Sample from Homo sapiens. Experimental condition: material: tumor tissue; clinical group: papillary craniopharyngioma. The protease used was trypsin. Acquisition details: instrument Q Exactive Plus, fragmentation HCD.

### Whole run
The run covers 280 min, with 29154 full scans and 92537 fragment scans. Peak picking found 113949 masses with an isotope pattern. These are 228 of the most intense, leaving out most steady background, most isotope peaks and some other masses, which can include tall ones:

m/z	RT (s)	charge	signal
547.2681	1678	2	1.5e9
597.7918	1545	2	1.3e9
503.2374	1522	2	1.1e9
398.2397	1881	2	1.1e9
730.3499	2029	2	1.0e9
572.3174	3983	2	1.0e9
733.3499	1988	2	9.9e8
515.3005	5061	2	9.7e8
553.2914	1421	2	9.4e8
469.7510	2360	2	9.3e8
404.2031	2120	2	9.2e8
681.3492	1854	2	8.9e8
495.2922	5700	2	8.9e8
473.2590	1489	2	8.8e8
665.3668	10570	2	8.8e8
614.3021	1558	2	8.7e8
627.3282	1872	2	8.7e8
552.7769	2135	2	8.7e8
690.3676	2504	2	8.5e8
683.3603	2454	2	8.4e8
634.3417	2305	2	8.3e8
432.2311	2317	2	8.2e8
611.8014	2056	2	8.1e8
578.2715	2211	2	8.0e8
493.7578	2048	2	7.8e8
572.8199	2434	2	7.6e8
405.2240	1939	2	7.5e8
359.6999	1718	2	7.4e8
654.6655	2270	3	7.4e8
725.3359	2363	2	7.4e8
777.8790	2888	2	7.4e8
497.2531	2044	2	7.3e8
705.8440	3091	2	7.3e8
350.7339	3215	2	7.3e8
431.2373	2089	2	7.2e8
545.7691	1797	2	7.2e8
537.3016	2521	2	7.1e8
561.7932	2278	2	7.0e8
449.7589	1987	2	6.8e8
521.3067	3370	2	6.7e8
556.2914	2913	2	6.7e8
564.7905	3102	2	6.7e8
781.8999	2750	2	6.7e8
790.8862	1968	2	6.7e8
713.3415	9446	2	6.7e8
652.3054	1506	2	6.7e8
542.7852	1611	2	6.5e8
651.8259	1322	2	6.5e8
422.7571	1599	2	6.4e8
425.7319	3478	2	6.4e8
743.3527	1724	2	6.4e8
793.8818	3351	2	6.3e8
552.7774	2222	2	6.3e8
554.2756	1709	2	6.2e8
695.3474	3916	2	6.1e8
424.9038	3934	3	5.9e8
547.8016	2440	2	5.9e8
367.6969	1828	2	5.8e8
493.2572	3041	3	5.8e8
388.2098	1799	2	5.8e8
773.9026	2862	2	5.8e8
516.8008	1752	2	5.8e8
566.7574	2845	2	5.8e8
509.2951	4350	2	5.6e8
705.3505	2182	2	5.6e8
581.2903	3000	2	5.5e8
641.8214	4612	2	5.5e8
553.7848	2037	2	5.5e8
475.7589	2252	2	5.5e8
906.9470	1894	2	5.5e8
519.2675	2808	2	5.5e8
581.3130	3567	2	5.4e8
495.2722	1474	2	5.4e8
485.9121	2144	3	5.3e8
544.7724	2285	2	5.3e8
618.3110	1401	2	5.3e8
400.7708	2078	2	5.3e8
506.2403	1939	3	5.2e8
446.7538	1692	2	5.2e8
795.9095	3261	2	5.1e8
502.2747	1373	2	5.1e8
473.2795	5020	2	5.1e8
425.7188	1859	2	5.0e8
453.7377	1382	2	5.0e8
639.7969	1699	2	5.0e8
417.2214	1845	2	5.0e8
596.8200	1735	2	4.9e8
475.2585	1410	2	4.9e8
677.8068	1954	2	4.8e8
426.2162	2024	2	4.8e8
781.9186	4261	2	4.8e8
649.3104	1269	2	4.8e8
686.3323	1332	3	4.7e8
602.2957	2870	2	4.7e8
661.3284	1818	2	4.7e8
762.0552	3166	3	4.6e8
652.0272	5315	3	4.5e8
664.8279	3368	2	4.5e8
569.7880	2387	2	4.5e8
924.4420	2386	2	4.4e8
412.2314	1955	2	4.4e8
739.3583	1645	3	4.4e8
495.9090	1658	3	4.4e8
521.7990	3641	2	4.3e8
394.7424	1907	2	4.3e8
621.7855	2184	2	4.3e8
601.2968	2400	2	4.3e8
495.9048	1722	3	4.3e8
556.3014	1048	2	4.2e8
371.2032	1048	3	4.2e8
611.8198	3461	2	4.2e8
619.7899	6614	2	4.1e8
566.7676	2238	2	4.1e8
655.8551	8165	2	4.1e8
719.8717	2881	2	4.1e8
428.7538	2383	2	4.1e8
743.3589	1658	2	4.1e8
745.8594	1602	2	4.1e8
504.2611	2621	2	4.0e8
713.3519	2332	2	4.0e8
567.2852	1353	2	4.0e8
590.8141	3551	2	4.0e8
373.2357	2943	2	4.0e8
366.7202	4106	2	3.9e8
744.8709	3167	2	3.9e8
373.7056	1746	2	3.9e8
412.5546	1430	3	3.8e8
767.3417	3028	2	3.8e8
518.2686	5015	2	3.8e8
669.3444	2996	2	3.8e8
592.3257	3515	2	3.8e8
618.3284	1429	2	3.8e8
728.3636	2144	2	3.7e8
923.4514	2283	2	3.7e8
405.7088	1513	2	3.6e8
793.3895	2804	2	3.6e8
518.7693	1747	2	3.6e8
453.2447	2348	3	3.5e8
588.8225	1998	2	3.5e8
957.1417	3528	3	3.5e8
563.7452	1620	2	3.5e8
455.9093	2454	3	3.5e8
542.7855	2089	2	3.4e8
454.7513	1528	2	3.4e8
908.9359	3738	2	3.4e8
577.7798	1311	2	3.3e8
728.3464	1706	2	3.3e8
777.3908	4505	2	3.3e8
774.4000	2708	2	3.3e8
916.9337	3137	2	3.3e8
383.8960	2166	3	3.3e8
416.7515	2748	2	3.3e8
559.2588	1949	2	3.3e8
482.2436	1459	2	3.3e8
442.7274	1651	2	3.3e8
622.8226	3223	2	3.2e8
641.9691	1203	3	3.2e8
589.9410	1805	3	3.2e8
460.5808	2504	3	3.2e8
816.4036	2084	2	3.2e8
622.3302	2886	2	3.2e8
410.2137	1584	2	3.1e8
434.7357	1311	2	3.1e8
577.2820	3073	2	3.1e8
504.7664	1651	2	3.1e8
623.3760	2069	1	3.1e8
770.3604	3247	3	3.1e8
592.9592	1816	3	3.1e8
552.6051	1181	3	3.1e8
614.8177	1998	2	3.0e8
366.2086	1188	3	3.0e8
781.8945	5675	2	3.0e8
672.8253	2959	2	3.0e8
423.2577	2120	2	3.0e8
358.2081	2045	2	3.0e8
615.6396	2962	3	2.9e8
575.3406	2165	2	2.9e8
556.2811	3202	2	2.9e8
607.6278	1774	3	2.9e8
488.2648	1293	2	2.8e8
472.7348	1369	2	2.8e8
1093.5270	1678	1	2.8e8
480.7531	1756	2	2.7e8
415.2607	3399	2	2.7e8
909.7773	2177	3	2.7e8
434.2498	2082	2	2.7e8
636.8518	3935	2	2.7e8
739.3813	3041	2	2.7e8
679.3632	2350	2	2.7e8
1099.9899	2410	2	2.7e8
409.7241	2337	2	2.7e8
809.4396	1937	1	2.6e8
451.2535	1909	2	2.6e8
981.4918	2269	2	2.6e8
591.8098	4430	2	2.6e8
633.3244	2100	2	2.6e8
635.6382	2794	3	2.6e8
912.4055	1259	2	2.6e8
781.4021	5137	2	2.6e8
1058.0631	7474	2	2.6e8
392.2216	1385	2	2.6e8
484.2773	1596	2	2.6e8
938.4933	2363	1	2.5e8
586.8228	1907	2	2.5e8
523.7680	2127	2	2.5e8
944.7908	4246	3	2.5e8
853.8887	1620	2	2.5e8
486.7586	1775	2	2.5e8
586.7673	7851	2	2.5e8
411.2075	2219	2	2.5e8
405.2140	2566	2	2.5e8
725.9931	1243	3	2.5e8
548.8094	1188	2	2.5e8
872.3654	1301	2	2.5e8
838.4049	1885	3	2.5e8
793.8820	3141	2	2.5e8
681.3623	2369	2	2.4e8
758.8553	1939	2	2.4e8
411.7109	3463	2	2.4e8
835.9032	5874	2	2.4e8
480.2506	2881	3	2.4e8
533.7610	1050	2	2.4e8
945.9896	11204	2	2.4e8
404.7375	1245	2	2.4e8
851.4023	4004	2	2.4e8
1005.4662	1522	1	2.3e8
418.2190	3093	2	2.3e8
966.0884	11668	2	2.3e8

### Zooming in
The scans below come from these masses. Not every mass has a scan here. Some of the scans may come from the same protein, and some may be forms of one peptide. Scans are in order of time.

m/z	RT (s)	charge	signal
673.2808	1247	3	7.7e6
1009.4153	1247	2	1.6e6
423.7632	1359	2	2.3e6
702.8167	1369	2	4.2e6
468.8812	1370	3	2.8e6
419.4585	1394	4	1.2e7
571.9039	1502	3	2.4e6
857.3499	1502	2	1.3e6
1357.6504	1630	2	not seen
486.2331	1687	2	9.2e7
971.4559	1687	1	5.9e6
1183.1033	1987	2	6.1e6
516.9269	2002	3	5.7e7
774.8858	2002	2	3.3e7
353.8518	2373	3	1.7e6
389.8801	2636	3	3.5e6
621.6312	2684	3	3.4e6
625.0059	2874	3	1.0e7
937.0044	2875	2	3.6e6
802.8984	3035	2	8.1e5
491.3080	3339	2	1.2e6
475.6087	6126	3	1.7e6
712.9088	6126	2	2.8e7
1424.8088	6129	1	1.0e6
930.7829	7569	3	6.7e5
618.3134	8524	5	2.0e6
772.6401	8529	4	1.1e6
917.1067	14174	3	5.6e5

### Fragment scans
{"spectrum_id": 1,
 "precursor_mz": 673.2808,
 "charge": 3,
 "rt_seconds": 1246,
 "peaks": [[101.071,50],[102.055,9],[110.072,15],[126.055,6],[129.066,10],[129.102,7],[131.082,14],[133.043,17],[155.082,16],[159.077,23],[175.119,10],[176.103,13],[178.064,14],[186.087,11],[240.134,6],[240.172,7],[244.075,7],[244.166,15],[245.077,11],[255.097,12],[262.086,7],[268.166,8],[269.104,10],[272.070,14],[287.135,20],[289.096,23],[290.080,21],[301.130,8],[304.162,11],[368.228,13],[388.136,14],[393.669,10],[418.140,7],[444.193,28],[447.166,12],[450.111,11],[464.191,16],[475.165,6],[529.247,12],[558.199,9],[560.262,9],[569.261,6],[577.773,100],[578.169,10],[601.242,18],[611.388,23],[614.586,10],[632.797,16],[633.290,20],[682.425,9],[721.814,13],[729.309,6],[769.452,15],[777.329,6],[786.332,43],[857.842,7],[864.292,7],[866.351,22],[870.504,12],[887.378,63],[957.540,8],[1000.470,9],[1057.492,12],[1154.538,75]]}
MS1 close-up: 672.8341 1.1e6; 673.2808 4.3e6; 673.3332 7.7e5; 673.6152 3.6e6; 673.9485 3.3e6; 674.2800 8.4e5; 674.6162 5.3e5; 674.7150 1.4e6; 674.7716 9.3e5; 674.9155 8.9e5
Peptide call: TGQC[+57.0215]EC[+57.0215]QPGITGQHC[+57.0215]ER
Estimated confidence: 99%
From: Laminin subunit gamma-1 (LAMC1, P11047)
Peak identities:
| m/z | ion |
|---|---|
| 175.119 | y1 |
| 304.162 | y2 |
| 464.191 | y3 |
| 301.130 | y4²⁺ |
| 729.309 | y5 |
| 786.332 | y6 |
| 393.669 | y6²⁺ |
| 887.378 | y7 |
| 444.193 | y7²⁺ |
| 1000.470 | y8 |
| 1057.492 | y9 |
| 529.247 | y9²⁺ |
| 1154.538 | y10 |
| 577.773 | y10²⁺ |
| 721.814 | y12²⁺ |
| 866.351 | y14²⁺ |
| 159.077 | b2 |
| 287.135 | b3 |
| 447.166 | b4 |
| 864.292 | b7 |
| 857.842 | b15²⁺ |
| 569.261 | y10-NH3²⁺ |
| 632.797 | y11-H2O²⁺ |
| 633.290 | y11-NH3²⁺ |
| 777.329 | y13-H2O²⁺ |
| 558.199 | b5-H2O |
| 131.082 | a2 |
| 155.082 | int. PG |
| 186.087 | int. GQ |
| 262.086 | int. C[+57.0215]E-CO |
| 268.166 | int. PGI |
| 272.070 | int. C[+57.0215]E-H2O |
| 289.096 | int. QC[+57.0215] |
| 290.080 | int. C[+57.0215]E |
| 418.140 | int. QC[+57.0215]E |
| 450.111 | int. C[+57.0215]EC[+57.0215] |
| 578.169 | int. QC[+57.0215]EC[+57.0215] |
| 101.071 | imm Q |
| 102.055 | imm E |
| 110.072 | imm H |
| 133.043 | imm C(cam) |

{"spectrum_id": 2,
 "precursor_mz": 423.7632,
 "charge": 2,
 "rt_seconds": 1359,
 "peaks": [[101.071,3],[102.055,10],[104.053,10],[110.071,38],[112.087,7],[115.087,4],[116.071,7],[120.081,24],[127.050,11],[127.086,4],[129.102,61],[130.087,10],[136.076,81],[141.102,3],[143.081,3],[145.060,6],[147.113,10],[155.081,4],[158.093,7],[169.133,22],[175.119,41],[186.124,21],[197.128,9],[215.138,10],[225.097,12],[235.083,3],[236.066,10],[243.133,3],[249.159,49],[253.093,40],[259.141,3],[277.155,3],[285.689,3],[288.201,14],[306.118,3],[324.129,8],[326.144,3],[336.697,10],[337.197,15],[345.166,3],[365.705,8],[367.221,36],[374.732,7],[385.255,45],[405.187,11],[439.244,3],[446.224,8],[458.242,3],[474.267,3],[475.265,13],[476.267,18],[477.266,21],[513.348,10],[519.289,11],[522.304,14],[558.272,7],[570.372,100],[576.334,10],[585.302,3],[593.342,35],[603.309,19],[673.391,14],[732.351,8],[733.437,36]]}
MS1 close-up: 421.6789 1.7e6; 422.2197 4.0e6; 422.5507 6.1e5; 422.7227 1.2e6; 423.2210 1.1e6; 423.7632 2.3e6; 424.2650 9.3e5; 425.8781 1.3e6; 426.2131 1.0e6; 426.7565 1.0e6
Peptide call: LYGKPIR
Estimated confidence: 99%
From: Splicing factor 3B subunit 4 (SF3B4, Q15427)
Peak identities:
| m/z | ion |
|---|---|
| 175.119 | y1 |
| 288.201 | y2 |
| 385.255 | y3 |
| 513.348 | y4 |
| 570.372 | y5 |
| 285.689 | y5²⁺ |
| 733.437 | y6 |
| 367.221 | y6²⁺ |
| 277.155 | b2 |
| 158.093 | y1-NH3 |
| 259.141 | b2-H2O |
| 249.159 | a2 |
| 186.124 | int. GK |
| 112.087 | imm R-NH3 |
| 136.076 | imm Y |

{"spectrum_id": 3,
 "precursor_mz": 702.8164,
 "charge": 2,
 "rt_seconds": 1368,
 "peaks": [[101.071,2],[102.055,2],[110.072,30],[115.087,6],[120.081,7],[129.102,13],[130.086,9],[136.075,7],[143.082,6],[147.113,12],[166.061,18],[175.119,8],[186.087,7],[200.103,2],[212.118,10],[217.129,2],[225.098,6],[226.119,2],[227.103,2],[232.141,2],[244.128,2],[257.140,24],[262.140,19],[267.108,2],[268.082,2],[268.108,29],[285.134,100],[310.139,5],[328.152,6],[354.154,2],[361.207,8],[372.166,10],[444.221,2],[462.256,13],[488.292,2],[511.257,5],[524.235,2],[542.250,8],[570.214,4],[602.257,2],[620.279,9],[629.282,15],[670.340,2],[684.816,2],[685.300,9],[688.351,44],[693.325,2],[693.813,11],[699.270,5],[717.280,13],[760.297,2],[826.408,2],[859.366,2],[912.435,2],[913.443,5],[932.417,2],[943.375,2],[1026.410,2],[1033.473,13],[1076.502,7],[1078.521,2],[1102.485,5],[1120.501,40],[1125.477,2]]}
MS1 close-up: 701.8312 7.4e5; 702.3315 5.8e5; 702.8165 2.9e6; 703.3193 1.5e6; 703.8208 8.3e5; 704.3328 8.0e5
Peptide call: FHSTEDPETVDK
Estimated confidence: 99%
From: Transmembrane protease serine 11E (TMPRSS11E, Q9UL52)
Peak identities:
| m/z | ion |
|---|---|
| 147.113 | y1 |
| 262.140 | y2 |
| 361.207 | y3 |
| 462.256 | y4 |
| 688.351 | y6 |
| 932.417 | y8 |
| 1033.473 | y9 |
| 1120.501 | y10 |
| 629.282 | y11²⁺ |
| 285.134 | b2 |
| 372.166 | b3 |
| 602.257 | b5 |
| 717.280 | b6 |
| 943.375 | b8 |
| 129.102 | y1-H2O |
| 130.086 | y1-NH3 |
| 244.128 | y2-H2O |
| 670.340 | y6-H2O |
| 1102.485 | y10-H2O |
| 620.279 | y11-H2O²⁺ |
| 354.154 | b3-H2O |
| 699.270 | b6-H2O |
| 1026.410 | b9-H2O |
| 1125.477 | b10-H2O |
| 257.140 | a2 |
| 693.813 | precursor-H2O²⁺ |
| 225.098 | int. HS |
| 227.103 | int. PE |
| 310.139 | int. PET-H2O |
| 328.152 | int. PET |
| 102.055 | imm E |
| 110.072 | imm H |
| 120.081 | imm F |

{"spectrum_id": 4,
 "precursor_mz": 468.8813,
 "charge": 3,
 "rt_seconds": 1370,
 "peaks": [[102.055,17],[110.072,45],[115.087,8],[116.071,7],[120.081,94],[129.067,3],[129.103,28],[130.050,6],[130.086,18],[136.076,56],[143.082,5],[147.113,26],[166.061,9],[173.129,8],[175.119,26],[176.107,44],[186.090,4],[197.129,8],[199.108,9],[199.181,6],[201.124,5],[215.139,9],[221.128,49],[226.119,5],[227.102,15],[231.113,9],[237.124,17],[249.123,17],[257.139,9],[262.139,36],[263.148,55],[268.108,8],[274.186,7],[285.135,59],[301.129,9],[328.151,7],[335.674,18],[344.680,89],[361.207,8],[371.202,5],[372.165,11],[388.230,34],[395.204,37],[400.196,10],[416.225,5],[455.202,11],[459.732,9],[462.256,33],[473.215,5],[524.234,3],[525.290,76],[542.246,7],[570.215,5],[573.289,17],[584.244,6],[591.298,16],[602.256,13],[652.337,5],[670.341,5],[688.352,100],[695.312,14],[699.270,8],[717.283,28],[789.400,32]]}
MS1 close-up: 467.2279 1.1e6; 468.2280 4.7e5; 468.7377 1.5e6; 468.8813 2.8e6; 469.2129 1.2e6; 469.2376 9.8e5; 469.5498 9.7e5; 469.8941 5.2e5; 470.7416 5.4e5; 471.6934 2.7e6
The same neutral mass as scan 3, at another charge and at about the same time. Recurring here: that scan's b3, b5, b6, y1, y2, y3, y4 and y6.
Peptide call: FHSTEDPETVDK
Estimated confidence: 99%
From: Transmembrane protease serine 11E (TMPRSS11E, Q9UL52)
Peak identities:
| m/z | ion |
|---|---|
| 147.113 | y1 |
| 262.139 | y2 |
| 361.207 | y3 |
| 462.256 | y4 |
| 591.298 | y5 |
| 688.352 | y6 |
| 344.680 | y6²⁺ |
| 285.135 | b2 |
| 372.165 | b3 |
| 473.215 | b4 |
| 602.256 | b5 |
| 717.283 | b6 |
| 129.103 | y1-H2O |
| 130.086 | y1-NH3 |
| 573.289 | y5-H2O |
| 670.341 | y6-H2O |
| 335.674 | y6-H2O²⁺ |
| 455.202 | b4-H2O |
| 584.244 | b5-H2O |
| 699.270 | b6-H2O |
| 257.139 | a2 |
| 173.129 | int. TV-CO |
| 199.108 | int. PE-CO |
| 201.124 | int. TV |
| 227.102 | int. PE |
| 328.151 | int. PET |
| 542.246 | int. PETVD |
| 102.055 | imm E |
| 110.072 | imm H |
| 120.081 | imm F |

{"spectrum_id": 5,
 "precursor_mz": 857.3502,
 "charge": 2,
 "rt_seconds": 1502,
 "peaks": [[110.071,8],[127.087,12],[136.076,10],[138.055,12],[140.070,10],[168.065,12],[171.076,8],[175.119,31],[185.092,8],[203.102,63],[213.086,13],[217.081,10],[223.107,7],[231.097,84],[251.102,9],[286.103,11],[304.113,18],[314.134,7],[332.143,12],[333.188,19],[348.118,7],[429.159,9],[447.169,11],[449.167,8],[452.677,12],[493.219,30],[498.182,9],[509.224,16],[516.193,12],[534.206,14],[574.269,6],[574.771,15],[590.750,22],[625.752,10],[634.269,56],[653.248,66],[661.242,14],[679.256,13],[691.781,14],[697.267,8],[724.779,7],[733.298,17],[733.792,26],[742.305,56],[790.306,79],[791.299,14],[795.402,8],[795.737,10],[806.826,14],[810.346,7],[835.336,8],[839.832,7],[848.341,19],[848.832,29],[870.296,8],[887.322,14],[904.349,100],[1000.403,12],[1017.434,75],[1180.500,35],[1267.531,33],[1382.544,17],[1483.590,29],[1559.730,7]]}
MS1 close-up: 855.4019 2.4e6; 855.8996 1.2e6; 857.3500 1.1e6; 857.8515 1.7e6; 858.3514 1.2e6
Peptide call: TETDSYLNHC[+57.0215]C[+57.0215]GTR
Estimated confidence: 99%
From: Transmembrane protease serine 11E (TMPRSS11E, Q9UL52)
Peak identities:
| m/z | ion |
|---|---|
| 175.119 | y1 |
| 333.188 | y3 |
| 493.219 | y4 |
| 653.248 | y5 |
| 790.306 | y6 |
| 904.349 | y7 |
| 452.677 | y7²⁺ |
| 1017.434 | y8 |
| 509.224 | y8²⁺ |
| 1180.500 | y9 |
| 590.750 | y9²⁺ |
| 1267.531 | y10 |
| 634.269 | y10²⁺ |
| 1382.544 | y11 |
| 691.781 | y11²⁺ |
| 1483.590 | y12 |
| 742.305 | y12²⁺ |
| 806.826 | y13²⁺ |
| 231.097 | b2 |
| 332.143 | b3 |
| 447.169 | b4 |
| 534.206 | b5 |
| 697.267 | b6 |
| 810.346 | b7 |
| 887.322 | y7-NH3 |
| 1000.403 | y8-NH3 |
| 625.752 | y10-NH3²⁺ |
| 733.298 | y12-H2O²⁺ |
| 733.792 | y12-NH3²⁺ |
| 213.086 | b2-H2O |
| 314.134 | b3-H2O |
| 429.159 | b4-H2O |
| 516.193 | b5-H2O |
| 679.256 | b6-H2O |
| 203.102 | a2 |
| 848.341 | precursor-H2O²⁺ |
| 848.832 | precursor-NH3²⁺ |
| 217.081 | int. TD |
| 223.107 | int. SY-CO |
| 251.102 | int. SY |
| 286.103 | int. TDS-H2O |
| 304.113 | int. TDS |
| 110.071 | imm H |
| 136.076 | imm Y |

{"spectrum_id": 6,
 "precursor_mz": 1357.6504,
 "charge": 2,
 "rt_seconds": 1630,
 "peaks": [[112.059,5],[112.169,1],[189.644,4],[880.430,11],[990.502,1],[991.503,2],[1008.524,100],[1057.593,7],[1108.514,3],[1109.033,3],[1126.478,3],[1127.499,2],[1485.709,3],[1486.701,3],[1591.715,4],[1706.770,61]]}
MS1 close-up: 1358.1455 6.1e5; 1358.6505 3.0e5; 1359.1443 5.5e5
Peptide call: GDKGDP[+15.9949]GVGERGP[+15.9949]P[+15.9949]GPQGPPGPPGPSFR
Estimated confidence: 15%
Alternatives: GDKGDP[+15.9949]GVGERGPP[+15.9949]GP[+15.9949]QGPPGPPGPSFR (15%); another sequence or form (70%)
The doubt is over which residue is modified.
From: Collagen alpha-1(XVIII) chain (COL18A1, P39060), if the peptide is right
Peak identities, assuming the first:
| m/z | ion |
|---|---|
| 1008.524 | y10 |
| 1706.770 | b18 |
| 990.502 | y10-H2O |
| 991.503 | y10-NH3 |

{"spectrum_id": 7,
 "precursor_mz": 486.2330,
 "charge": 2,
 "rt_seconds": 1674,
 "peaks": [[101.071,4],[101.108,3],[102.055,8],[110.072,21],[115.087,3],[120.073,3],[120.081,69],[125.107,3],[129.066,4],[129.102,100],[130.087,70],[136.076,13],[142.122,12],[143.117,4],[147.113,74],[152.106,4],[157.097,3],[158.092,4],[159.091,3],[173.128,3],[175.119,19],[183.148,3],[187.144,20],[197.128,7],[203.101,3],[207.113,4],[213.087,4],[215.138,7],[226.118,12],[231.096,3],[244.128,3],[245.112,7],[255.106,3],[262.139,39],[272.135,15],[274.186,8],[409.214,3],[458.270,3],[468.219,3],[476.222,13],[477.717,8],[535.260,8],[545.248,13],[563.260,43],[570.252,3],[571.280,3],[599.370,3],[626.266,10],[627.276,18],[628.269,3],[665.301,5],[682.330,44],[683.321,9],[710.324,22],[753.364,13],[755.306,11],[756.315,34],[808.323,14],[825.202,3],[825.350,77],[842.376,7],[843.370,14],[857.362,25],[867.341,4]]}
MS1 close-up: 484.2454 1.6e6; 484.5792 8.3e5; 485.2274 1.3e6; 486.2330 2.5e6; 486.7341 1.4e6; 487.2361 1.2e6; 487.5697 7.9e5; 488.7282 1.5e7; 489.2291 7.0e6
Peptide call: RDFGSFDK
Estimated confidence: 99%
From: Superoxide dismutase [Mn], mitochondrial (SOD2, P04179)
Peak identities:
| m/z | ion |
|---|---|
| 147.113 | y1 |
| 262.139 | y2 |
| 409.214 | y3 |
| 272.135 | b2 |
| 476.222 | b4 |
| 563.260 | b5 |
| 710.324 | b6 |
| 825.350 | b7 |
| 129.102 | y1-H2O |
| 130.087 | y1-NH3 |
| 244.128 | y2-H2O |
| 245.112 | y2-NH3 |
| 255.106 | b2-NH3 |
| 545.248 | b5-H2O |
| 808.323 | b7-NH3 |
| 535.260 | a5 |
| 682.330 | a6 |
| 477.717 | precursor-NH3²⁺ |
| 101.108 | imm K |
| 120.081 | imm F |

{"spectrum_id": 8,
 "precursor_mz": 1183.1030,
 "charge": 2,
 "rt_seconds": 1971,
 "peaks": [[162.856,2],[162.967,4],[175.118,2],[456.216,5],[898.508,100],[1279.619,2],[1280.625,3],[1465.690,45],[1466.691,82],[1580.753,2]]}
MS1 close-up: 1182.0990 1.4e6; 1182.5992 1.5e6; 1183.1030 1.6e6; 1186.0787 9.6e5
Peptide call: unassigned

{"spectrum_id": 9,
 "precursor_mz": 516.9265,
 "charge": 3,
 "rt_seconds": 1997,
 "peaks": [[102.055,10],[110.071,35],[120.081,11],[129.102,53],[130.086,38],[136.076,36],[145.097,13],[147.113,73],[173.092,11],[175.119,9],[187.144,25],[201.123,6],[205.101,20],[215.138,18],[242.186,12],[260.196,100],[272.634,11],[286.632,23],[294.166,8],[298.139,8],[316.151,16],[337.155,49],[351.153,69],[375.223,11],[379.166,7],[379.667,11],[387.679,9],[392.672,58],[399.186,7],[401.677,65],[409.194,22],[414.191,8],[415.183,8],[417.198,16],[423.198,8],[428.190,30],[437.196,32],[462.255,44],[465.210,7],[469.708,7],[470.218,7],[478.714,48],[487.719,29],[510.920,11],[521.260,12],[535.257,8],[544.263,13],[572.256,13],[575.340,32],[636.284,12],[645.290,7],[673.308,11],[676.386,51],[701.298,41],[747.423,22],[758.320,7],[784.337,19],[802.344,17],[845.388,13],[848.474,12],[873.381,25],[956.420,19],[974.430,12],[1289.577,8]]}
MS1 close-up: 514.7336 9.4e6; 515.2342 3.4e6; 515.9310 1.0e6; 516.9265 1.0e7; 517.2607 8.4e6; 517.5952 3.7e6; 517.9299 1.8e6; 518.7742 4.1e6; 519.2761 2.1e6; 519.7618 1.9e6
Peptide call: HRDYETATLSDIK
Estimated confidence: 99%
From: Alpha-actinin-4 (ACTN4, O43707)
Peak identities:
| m/z | ion |
|---|---|
| 147.113 | y1 |
| 260.196 | y2 |
| 375.223 | y3 |
| 462.255 | y4 |
| 575.340 | y5 |
| 676.386 | y6 |
| 747.423 | y7 |
| 848.474 | y8 |
| 294.166 | b2 |
| 409.194 | b3 |
| 205.101 | b3²⁺ |
| 572.256 | b4 |
| 286.632 | b4²⁺ |
| 701.298 | b5 |
| 351.153 | b5²⁺ |
| 802.344 | b6 |
| 401.677 | b6²⁺ |
| 873.381 | b7 |
| 437.196 | b7²⁺ |
| 974.430 | b8 |
| 487.719 | b8²⁺ |
| 544.263 | b9²⁺ |
| 1289.577 | b11 |
| 645.290 | b11²⁺ |
| 129.102 | y1-H2O |
| 130.086 | y1-NH3 |
| 242.186 | y2-H2O |
| 784.337 | b6-H2O |
| 392.672 | b6-H2O²⁺ |
| 428.190 | b7-H2O²⁺ |
| 956.420 | b8-H2O |
| 478.714 | b8-H2O²⁺ |
| 535.257 | b9-H2O²⁺ |
| 636.284 | b11-H2O²⁺ |
| 673.308 | a5 |
| 845.388 | a7 |
| 510.920 | precursor-H2O³⁺ |
| 145.097 | int. TA-CO |
| 173.092 | int. TA |
| 187.144 | int. TL-CO |
| 201.123 | int. LS |
| 215.138 | int. TL |
| 298.139 | int. LSD-H2O |
| 316.151 | int. LSD |
| 417.198 | int. TLSD |
| 102.055 | imm E |
| 110.071 | imm H |
| 136.076 | imm Y |

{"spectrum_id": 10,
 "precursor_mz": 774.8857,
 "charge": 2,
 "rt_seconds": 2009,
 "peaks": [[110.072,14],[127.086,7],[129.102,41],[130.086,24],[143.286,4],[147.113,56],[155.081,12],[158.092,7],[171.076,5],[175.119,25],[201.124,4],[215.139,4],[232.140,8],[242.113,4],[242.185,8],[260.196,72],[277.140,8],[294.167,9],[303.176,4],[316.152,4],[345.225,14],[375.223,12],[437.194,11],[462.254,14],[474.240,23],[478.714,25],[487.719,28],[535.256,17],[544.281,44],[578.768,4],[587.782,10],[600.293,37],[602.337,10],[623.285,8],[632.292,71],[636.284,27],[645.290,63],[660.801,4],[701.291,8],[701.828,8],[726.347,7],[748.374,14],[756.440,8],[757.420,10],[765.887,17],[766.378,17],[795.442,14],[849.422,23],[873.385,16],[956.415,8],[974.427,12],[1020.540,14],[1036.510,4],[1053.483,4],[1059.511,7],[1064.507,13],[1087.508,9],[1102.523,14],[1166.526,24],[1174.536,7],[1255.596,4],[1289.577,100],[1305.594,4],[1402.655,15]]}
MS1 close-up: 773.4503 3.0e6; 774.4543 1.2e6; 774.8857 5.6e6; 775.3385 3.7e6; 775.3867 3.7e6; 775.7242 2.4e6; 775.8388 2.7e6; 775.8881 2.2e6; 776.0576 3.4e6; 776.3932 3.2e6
The same neutral mass as scan 9, in a different charge state and at about the same time. The peaks in common include scan 9's b8, b8²⁺, b11, b11²⁺, y1, y2, y3 and y4.
Peptide call: HRDYETATLSDIK
Estimated confidence: 99%
From: Alpha-actinin-4 (ACTN4, O43707)
Peak identities:
| m/z | ion |
|---|---|
| 147.113 | y1 |
| 260.196 | y2 |
| 375.223 | y3 |
| 462.254 | y4 |
| 1255.596 | y11 |
| 294.167 | b2 |
| 701.291 | b5 |
| 873.385 | b7 |
| 437.194 | b7²⁺ |
| 974.427 | b8 |
| 487.719 | b8²⁺ |
| 1087.508 | b9 |
| 1174.536 | b10 |
| 587.782 | b10²⁺ |
| 1289.577 | b11 |
| 645.290 | b11²⁺ |
| 1402.655 | b12 |
| 701.828 | b12²⁺ |
| 129.102 | y1-H2O |
| 130.086 | y1-NH3 |
| 242.185 | y2-H2O |
| 277.140 | b2-NH3 |
| 956.415 | b8-H2O |
| 478.714 | b8-H2O²⁺ |
| 535.256 | b9-H2O²⁺ |
| 578.768 | b10-H2O²⁺ |
| 636.284 | b11-H2O²⁺ |
| 1059.511 | a9 |
| 765.887 | precursor-H2O²⁺ |
| 766.378 | precursor-NH3²⁺ |
| 201.124 | int. LS |
| 215.139 | int. TL |
| 316.152 | int. LSD |
| 110.072 | imm H |

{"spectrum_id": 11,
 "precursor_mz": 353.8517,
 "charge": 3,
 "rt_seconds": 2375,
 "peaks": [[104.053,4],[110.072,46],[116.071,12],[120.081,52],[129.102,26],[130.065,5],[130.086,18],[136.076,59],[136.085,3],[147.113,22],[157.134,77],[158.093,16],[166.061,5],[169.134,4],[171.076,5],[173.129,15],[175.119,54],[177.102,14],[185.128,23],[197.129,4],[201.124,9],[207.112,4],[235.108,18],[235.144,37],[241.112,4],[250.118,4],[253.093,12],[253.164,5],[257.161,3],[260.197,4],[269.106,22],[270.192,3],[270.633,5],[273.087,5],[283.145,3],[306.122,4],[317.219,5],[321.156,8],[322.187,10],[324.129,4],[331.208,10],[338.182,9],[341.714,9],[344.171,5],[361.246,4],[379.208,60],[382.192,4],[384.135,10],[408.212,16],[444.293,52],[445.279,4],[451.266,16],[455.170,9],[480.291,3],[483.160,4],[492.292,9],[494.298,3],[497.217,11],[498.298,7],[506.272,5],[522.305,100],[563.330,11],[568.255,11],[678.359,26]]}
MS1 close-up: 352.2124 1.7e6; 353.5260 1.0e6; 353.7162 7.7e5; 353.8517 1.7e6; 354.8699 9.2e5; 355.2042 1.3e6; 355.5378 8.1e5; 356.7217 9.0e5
Peptide call: IMHDAIGFR
Estimated confidence: 99%
From: Bis(monoacylglycero)phosphate synthase CLN5 (CLN5, O75503)
Peak identities:
| m/z | ion |
|---|---|
| 175.119 | y1 |
| 322.187 | y2 |
| 379.208 | y3 |
| 492.292 | y4 |
| 563.330 | y5 |
| 678.359 | y6 |
| 408.212 | y7²⁺ |
| 382.192 | b3 |
| 497.217 | b4 |
| 568.255 | b5 |
| 158.093 | y1-NH3 |
| 324.129 | int. HDA |
| 384.135 | int. MHD |
| 455.170 | int. MHDA |
| 104.053 | imm M |
| 110.072 | imm H |
| 120.081 | imm F |

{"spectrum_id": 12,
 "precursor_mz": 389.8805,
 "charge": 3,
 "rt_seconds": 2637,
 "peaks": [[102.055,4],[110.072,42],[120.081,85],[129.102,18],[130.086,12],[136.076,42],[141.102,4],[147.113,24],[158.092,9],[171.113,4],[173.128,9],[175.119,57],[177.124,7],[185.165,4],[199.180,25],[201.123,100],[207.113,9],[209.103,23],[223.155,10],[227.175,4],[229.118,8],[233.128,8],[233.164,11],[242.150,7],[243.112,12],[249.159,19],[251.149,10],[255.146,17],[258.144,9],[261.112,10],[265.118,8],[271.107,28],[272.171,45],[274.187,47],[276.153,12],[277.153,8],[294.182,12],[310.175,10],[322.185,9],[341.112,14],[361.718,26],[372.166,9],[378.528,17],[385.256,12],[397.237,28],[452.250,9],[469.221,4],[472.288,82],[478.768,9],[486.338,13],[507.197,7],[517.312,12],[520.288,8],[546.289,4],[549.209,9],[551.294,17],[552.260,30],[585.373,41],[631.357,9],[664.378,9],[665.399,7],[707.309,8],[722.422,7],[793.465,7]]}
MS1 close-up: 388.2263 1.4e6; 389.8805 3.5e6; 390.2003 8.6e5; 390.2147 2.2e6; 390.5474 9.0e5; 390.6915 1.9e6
Peptide call: NPYAHISIPR
Estimated confidence: 99%
From: Cysteine-rich tail protein 1 (CYSRT1, A8MQ03)
Peak identities:
| m/z | ion |
|---|---|
| 175.119 | y1 |
| 272.171 | y2 |
| 385.256 | y3 |
| 472.288 | y4 |
| 585.373 | y5 |
| 361.718 | y6²⁺ |
| 793.465 | y7 |
| 397.237 | y7²⁺ |
| 478.768 | y8²⁺ |
| 158.092 | y1-NH3 |
| 255.146 | y2-NH3 |
| 322.185 | int. AHI |
| 372.166 | int. YAH |
| 469.221 | int. PYAH |
| 110.072 | imm H |
| 136.076 | imm Y |

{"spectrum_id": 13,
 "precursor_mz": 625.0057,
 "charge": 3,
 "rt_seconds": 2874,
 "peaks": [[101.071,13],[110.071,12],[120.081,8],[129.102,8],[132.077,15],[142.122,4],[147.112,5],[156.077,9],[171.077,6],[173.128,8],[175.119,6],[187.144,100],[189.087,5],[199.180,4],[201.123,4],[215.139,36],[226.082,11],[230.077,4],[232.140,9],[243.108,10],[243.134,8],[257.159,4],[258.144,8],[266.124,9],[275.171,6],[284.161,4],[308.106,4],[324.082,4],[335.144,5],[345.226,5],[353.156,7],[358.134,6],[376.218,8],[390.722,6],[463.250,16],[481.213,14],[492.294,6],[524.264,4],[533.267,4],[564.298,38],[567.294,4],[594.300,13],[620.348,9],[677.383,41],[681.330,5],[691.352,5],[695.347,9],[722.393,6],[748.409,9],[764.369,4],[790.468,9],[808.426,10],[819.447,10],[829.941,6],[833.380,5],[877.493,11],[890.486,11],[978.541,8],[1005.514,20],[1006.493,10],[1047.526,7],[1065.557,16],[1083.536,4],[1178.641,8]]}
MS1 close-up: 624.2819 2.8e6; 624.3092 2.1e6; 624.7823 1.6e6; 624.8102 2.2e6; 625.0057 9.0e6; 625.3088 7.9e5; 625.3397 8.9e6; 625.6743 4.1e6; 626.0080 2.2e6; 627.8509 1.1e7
Peptide call: TISQHQISTSIITSTQK
Estimated confidence: 99%
From: NADH-ubiquinone oxidoreductase chain 5 (MT-ND5, P03915)
Peak identities:
| m/z | ion |
|---|---|
| 147.112 | y1 |
| 275.171 | y2 |
| 376.218 | y3 |
| 463.250 | y4 |
| 564.298 | y5 |
| 677.383 | y6 |
| 790.468 | y7 |
| 877.493 | y8 |
| 978.541 | y9 |
| 722.393 | y13²⁺ |
| 829.941 | y15²⁺ |
| 215.139 | b2 |
| 567.294 | b5 |
| 695.347 | b6 |
| 808.426 | b7 |
| 1083.536 | b10 |
| 129.102 | y1-H2O |
| 257.159 | y2-H2O |
| 258.144 | y2-NH3 |
| 284.161 | b3-H2O |
| 533.267 | b10-H2O²⁺ |
| 187.144 | a2 |
| 171.077 | int. ST-H2O |
| 173.128 | int. IS-CO |
| 189.087 | int. ST |
| 201.123 | int. IS |
| 266.124 | int. QH |
| 335.144 | int. SQH-H2O |
| 353.156 | int. SQH |
| 481.213 | int. SQHQ |
| 101.071 | imm Q |
| 110.071 | imm H |

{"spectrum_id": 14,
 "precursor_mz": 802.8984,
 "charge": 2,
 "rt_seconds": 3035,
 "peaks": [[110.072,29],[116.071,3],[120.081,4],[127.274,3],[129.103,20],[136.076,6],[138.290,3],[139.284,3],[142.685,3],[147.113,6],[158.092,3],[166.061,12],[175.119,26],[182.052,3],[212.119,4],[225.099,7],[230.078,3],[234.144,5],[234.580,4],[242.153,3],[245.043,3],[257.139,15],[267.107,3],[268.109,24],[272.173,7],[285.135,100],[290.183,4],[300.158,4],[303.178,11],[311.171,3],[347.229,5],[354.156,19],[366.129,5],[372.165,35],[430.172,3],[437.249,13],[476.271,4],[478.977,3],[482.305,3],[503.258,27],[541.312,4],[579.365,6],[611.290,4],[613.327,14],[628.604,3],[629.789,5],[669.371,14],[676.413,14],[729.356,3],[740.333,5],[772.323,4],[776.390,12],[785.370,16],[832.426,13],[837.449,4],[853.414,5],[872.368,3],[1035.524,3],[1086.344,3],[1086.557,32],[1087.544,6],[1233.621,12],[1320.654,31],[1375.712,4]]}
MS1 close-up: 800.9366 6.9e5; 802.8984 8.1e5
Peptide call: FHSFPNVYHELSK
Estimated confidence: 99%
From: Lysophospholipase-like protein 1 (LYPLAL1, Q5VWZ2)
Peak identities:
| m/z | ion |
|---|---|
| 147.113 | y1 |
| 234.144 | y2 |
| 347.229 | y3 |
| 476.271 | y4 |
| 613.327 | y5 |
| 776.390 | y6 |
| 1086.557 | y9 |
| 1233.621 | y10 |
| 1320.654 | y11 |
| 729.356 | y12²⁺ |
| 285.135 | b2 |
| 372.165 | b3 |
| 629.789 | b10²⁺ |
| 129.103 | y1-H2O |
| 354.156 | b3-H2O |
| 257.139 | a2 |
| 225.099 | int. HS |
| 267.107 | int. HE |
| 311.171 | int. PNV |
| 430.172 | int. YHE |
| 611.290 | int. PNVYH |
| 740.333 | int. PNVYHE |
| 110.072 | imm H |
| 120.081 | imm F |
| 136.076 | imm Y |

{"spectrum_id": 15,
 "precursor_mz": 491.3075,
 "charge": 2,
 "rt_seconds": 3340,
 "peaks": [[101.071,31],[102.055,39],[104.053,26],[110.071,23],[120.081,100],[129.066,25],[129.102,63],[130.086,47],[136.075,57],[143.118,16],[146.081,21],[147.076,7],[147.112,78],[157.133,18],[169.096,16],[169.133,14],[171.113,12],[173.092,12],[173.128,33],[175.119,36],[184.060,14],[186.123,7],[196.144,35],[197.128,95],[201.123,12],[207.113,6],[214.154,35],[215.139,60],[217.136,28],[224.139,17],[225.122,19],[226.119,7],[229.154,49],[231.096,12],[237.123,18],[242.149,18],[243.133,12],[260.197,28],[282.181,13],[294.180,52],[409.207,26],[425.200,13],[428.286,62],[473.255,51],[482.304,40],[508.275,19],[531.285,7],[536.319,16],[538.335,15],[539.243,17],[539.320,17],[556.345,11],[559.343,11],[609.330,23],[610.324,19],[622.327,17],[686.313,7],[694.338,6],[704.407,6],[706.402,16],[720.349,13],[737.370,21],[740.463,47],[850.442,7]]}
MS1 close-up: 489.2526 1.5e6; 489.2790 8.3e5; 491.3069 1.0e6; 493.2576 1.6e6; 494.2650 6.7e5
Peptide call: QIALQPALK
Estimated confidence: 99%
From: Superoxide dismutase [Mn], mitochondrial (SOD2, P04179)
Peak identities:
| m/z | ion |
|---|---|
| 147.112 | y1 |
| 260.197 | y2 |
| 428.286 | y4 |
| 556.345 | y5 |
| 740.463 | y7 |
| 242.149 | b2 |
| 129.102 | y1-H2O |
| 130.086 | y1-NH3 |
| 539.320 | y5-NH3 |
| 224.139 | b2-H2O |
| 225.122 | b2-NH3 |
| 536.319 | b5-H2O |
| 704.407 | b7-H2O |
| 101.071 | a1 |
| 214.154 | a2 |
| 482.304 | precursor-H2O²⁺ |
| 282.181 | int. PAL |

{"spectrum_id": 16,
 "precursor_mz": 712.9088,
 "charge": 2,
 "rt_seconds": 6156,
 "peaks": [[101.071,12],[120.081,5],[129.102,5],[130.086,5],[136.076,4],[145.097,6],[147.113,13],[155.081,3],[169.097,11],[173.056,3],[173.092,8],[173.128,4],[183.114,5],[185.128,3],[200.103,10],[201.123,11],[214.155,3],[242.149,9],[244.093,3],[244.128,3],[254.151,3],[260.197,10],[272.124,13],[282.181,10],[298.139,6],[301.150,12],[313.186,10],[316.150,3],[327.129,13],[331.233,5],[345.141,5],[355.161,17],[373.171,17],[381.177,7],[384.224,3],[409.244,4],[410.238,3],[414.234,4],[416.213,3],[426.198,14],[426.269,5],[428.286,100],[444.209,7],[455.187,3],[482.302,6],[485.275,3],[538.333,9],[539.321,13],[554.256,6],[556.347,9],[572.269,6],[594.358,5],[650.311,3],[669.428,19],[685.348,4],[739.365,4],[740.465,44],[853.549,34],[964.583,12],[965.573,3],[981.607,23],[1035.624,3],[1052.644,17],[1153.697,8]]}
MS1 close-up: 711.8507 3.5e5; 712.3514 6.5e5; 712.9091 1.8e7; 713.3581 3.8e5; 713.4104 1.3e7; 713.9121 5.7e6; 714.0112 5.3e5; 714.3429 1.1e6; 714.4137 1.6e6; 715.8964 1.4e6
Compared with scan 15, the neutral mass is about 443.20 Da heavier. Shared peaks include that scan's y1, y2, y4, y5 and y7. Shifted by that mass: that scan's b2 to 685.348 (b7 here).
Peptide call: GDVTAQIALQPALK
Estimated confidence: 99%
From: Superoxide dismutase [Mn], mitochondrial (SOD2, P04179)
Peak identities:
| m/z | ion |
|---|---|
| 147.113 | y1 |
| 260.197 | y2 |
| 331.233 | y3 |
| 428.286 | y4 |
| 556.347 | y5 |
| 669.428 | y6 |
| 740.465 | y7 |
| 853.549 | y8 |
| 981.607 | y9 |
| 1052.644 | y10 |
| 1153.697 | y11 |
| 173.056 | b2 |
| 272.124 | b3 |
| 373.171 | b4 |
| 444.209 | b5 |
| 572.269 | b6 |
| 685.348 | b7 |
| 129.102 | y1-H2O |
| 130.086 | y1-NH3 |
| 539.321 | y5-NH3 |
| 964.583 | y9-NH3 |
| 1035.624 | y10-NH3 |
| 355.161 | b4-H2O |
| 426.198 | b5-H2O |
| 554.256 | b6-H2O |
| 739.365 | b8-NH3 |
| 244.128 | a3 |
| 416.213 | a5 |
| 145.097 | int. TA-CO |
| 155.081 | int. TA-H2O |
| 169.097 | int. PA |
| 173.092 | int. TA |
| 173.128 | int. VT-CO |
| 183.114 | int. VT-H2O |
| 185.128 | int. IA |
| 200.103 | int. AQ |
| 201.123 | int. VT |
| 214.155 | int. QI-CO |
| 242.149 | int. QI |
| 282.181 | int. PAL |
| 298.139 | int. DVT-H2O |
| 301.150 | int. TAQ |
| 313.186 | int. AQI |
| 316.150 | int. DVT |
| 384.224 | int. AQIA |
| 410.238 | int. ALQP |
| 414.234 | int. TAQI |
| 426.269 | int. QIAL |
| 101.071 | imm Q |

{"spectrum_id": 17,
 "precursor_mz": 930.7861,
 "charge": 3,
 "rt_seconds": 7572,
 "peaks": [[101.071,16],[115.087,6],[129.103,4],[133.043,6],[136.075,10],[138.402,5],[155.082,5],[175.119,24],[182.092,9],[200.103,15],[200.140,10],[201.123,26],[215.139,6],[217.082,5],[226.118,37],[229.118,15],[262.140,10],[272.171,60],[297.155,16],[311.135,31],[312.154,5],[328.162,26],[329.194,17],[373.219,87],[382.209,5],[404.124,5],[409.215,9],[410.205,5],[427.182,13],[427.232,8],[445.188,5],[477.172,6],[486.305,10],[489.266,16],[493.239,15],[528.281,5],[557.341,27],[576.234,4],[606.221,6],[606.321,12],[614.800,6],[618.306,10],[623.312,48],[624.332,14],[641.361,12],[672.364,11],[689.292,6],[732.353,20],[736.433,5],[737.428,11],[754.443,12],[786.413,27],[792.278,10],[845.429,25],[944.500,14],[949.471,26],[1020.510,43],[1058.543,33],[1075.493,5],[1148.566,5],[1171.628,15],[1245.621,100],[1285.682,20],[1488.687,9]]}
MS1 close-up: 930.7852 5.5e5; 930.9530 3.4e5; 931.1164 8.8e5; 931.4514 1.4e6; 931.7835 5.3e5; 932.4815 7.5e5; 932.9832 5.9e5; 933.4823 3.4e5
Peptide call: QAQVTLIDATTC[+57.0215]NEPQAYNDAITPR
Estimated confidence: 99%
From: Transmembrane protease serine 11E (TMPRSS11E, Q9UL52)
Peak identities:
| m/z | ion |
|---|---|
| 175.119 | y1 |
| 272.171 | y2 |
| 373.219 | y3 |
| 486.305 | y4 |
| 557.341 | y5 |
| 672.364 | y6 |
| 786.413 | y7 |
| 949.471 | y8 |
| 1020.510 | y9 |
| 1148.566 | y10 |
| 1245.621 | y11 |
| 623.312 | y11²⁺ |
| 1075.493 | y19²⁺ |
| 200.103 | b2 |
| 328.162 | b3 |
| 427.232 | b4 |
| 528.281 | b5 |
| 641.361 | b6 |
| 754.443 | b7 |
| 614.800 | y11-NH3²⁺ |
| 182.092 | b2-H2O |
| 311.135 | b3-NH3 |
| 409.215 | b4-H2O |
| 410.205 | b4-NH3 |
| 624.332 | b6-NH3 |
| 736.433 | b7-H2O |
| 101.071 | a1 |
| 201.123 | int. VT |
| 215.139 | int. TL |
| 226.118 | int. PQ |
| 229.118 | int. ID |
| 297.155 | int. PQA |
| 404.124 | int. C[+57.0215]NE |
| 689.292 | int. PQAYND |
| 133.043 | imm C(cam) |
| 136.075 | imm Y |

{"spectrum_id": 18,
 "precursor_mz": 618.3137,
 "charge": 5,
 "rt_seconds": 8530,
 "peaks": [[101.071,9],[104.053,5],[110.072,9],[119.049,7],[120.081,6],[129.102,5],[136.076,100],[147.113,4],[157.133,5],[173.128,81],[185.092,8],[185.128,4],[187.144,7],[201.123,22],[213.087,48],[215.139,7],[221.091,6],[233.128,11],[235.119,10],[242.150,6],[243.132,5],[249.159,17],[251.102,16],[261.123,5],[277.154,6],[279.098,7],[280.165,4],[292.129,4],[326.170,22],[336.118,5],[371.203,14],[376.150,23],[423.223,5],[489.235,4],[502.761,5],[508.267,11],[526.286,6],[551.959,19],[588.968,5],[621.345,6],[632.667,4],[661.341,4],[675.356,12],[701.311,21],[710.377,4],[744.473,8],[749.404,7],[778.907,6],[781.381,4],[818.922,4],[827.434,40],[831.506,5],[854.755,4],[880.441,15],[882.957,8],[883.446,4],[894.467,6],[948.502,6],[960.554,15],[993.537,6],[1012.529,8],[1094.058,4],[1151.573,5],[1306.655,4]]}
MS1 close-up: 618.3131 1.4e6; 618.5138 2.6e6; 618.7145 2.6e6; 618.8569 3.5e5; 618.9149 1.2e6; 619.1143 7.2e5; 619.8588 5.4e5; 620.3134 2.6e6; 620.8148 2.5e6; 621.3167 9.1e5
Peptide call: SLPDLPYDYGALEPHINAQIMQLHHSK
Estimated confidence: 99%
From: Superoxide dismutase [Mn], mitochondrial (SOD2, P04179)
Peak identities:
| m/z | ion |
|---|---|
| 147.113 | y1 |
| 371.203 | y3 |
| 508.267 | y4 |
| 621.345 | y5 |
| 749.404 | y6 |
| 880.441 | y7 |
| 993.537 | y8 |
| 1306.655 | y11 |
| 710.377 | y12²⁺ |
| 778.907 | y13²⁺ |
| 827.434 | y14²⁺ |
| 551.959 | y14³⁺ |
| 948.502 | y16²⁺ |
| 632.667 | y16³⁺ |
| 1012.529 | y18²⁺ |
| 675.356 | y18³⁺ |
| 1094.058 | y19²⁺ |
| 1151.573 | y20²⁺ |
| 854.755 | y22³⁺ |
| 201.123 | b2 |
| 526.286 | b5 |
| 129.102 | y1-H2O |
| 818.922 | y14-NH3²⁺ |
| 882.957 | y15-H2O²⁺ |
| 883.446 | y15-NH3²⁺ |
| 280.165 | b3-H2O |
| 173.128 | a2 |
| 157.133 | int. AL-CO |
| 185.092 | int. PD-CO |
| 185.128 | int. AL |
| 213.087 | int. PD |
| 215.139 | int. LE-CO |
| 221.091 | int. YG |
| 233.128 | int. PY-CO |
| 235.119 | int. PH |
| 242.150 | int. QI |
| 243.132 | int. LE |
| 251.102 | int. YD-CO |
| 261.123 | int. PY |
| 279.098 | int. YD |
| 292.129 | int. YGA |
| 326.170 | int. LPD |
| 336.118 | int. DYG |
| 376.150 | int. PYD |
| 423.223 | int. PDLP |
| 489.235 | int. DLPY |
| 661.341 | int. PHINAQ |
| 701.311 | int. PDLPYD |
| 101.071 | imm Q |
| 104.053 | imm M |
| 110.072 | imm H |
| 136.076 | imm Y |

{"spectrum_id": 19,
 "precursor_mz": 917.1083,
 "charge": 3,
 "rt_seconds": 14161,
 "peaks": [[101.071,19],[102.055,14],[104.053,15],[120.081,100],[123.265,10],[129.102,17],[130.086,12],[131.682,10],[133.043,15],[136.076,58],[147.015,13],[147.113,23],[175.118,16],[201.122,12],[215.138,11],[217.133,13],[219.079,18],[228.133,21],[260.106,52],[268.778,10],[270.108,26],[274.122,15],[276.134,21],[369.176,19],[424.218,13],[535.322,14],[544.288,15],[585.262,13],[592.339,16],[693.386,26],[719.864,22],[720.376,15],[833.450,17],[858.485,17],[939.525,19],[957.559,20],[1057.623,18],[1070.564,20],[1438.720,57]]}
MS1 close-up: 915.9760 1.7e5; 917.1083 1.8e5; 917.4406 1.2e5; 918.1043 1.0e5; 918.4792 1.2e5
Peptide call: VC[+57.0215]LPDASYEFQPGDVMFVTGFGALK via the M+1 peak
Estimated confidence: 90%
From: Transmembrane protease serine 11E (TMPRSS11E, Q9UL52)
Peak identities:
| m/z | ion |
|---|---|
| 147.113 | y1 |
| 535.322 | y5 |
| 592.339 | y6 |
| 693.386 | y7 |
| 939.525 | y9 |
| 1070.564 | y10 |
| 1438.720 | y14 |
| 719.864 | y14²⁺ |
| 260.106 | b2 |
| 585.262 | b5 |
| 129.102 | y1-H2O |
| 130.086 | y1-NH3 |
| 201.122 | int. VT |
| 270.108 | int. PGD |
| 274.122 | int. C[+57.0215]L |
| 276.134 | int. FQ |
| 369.176 | int. PGDV |
| 101.071 | imm Q |
| 102.055 | imm E |
| 104.053 | imm M |
| 120.081 | imm F |
| 133.043 | imm C(cam) |
| 136.076 | imm Y |

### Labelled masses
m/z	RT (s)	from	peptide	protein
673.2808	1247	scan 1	TGQC[+57.0215]EC[+57.0215]QPGITGQHC[+57.0215]ER	LAMC1
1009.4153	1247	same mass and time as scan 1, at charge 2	TGQC[+57.0215]EC[+57.0215]QPGITGQHC[+57.0215]ER	LAMC1
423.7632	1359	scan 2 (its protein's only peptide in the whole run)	LYGKPIR	SF3B4 (rests on one peptide)
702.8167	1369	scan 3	FHSTEDPETVDK	TMPRSS11E
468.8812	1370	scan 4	FHSTEDPETVDK	TMPRSS11E
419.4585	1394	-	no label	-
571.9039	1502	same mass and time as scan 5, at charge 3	TETDSYLNHC[+57.0215]C[+57.0215]GTR	TMPRSS11E
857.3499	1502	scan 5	TETDSYLNHC[+57.0215]C[+57.0215]GTR	TMPRSS11E
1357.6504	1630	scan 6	GDKGDP[+15.9949]GVGERGP[+15.9949]P[+15.9949]GPQGPPGPPGPSFR (only a guess)	COL18A1, if the peptide is right
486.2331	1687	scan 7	RDFGSFDK	SOD2
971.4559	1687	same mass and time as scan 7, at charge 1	RDFGSFDK	SOD2
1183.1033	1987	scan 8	no label	-
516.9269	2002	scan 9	HRDYETATLSDIK	ACTN4
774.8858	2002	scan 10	HRDYETATLSDIK	ACTN4
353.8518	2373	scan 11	IMHDAIGFR	CLN5
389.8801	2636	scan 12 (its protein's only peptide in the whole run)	NPYAHISIPR	CYSRT1 (rests on one peptide)
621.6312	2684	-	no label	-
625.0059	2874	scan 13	TISQHQISTSIITSTQK	MT-ND5
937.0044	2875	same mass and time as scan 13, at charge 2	TISQHQISTSIITSTQK	MT-ND5
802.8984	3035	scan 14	FHSFPNVYHELSK	LYPLAL1
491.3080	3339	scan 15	QIALQPALK	SOD2
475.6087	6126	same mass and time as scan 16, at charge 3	GDVTAQIALQPALK	SOD2
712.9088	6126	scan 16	GDVTAQIALQPALK	SOD2
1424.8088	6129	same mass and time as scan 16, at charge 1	GDVTAQIALQPALK	SOD2
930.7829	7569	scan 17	QAQVTLIDATTC[+57.0215]NEPQAYNDAITPR	TMPRSS11E
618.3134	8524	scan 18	SLPDLPYDYGALEPHINAQIMQLHHSK	SOD2
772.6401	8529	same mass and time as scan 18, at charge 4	SLPDLPYDYGALEPHINAQIMQLHHSK	SOD2
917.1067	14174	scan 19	VC[+57.0215]LPDASYEFQPGDVMFVTGFGALK via the M+1 peak	TMPRSS11E

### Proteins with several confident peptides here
- Scans 3, 4, 5, 17 and 19: 4 peptides of Transmembrane protease serine 11E (TMPRSS11E, Q9UL52). These scans cover residues 125-136, 168-181, 296-320 and 331-355 of its 423 residues.
- Scans 7, 15, 16 and 18: 4 peptides of Superoxide dismutase [Mn], mitochondrial (SOD2, P04179). These scans cover residues 27-53, 76-89 and 123-130 of its 222 residues.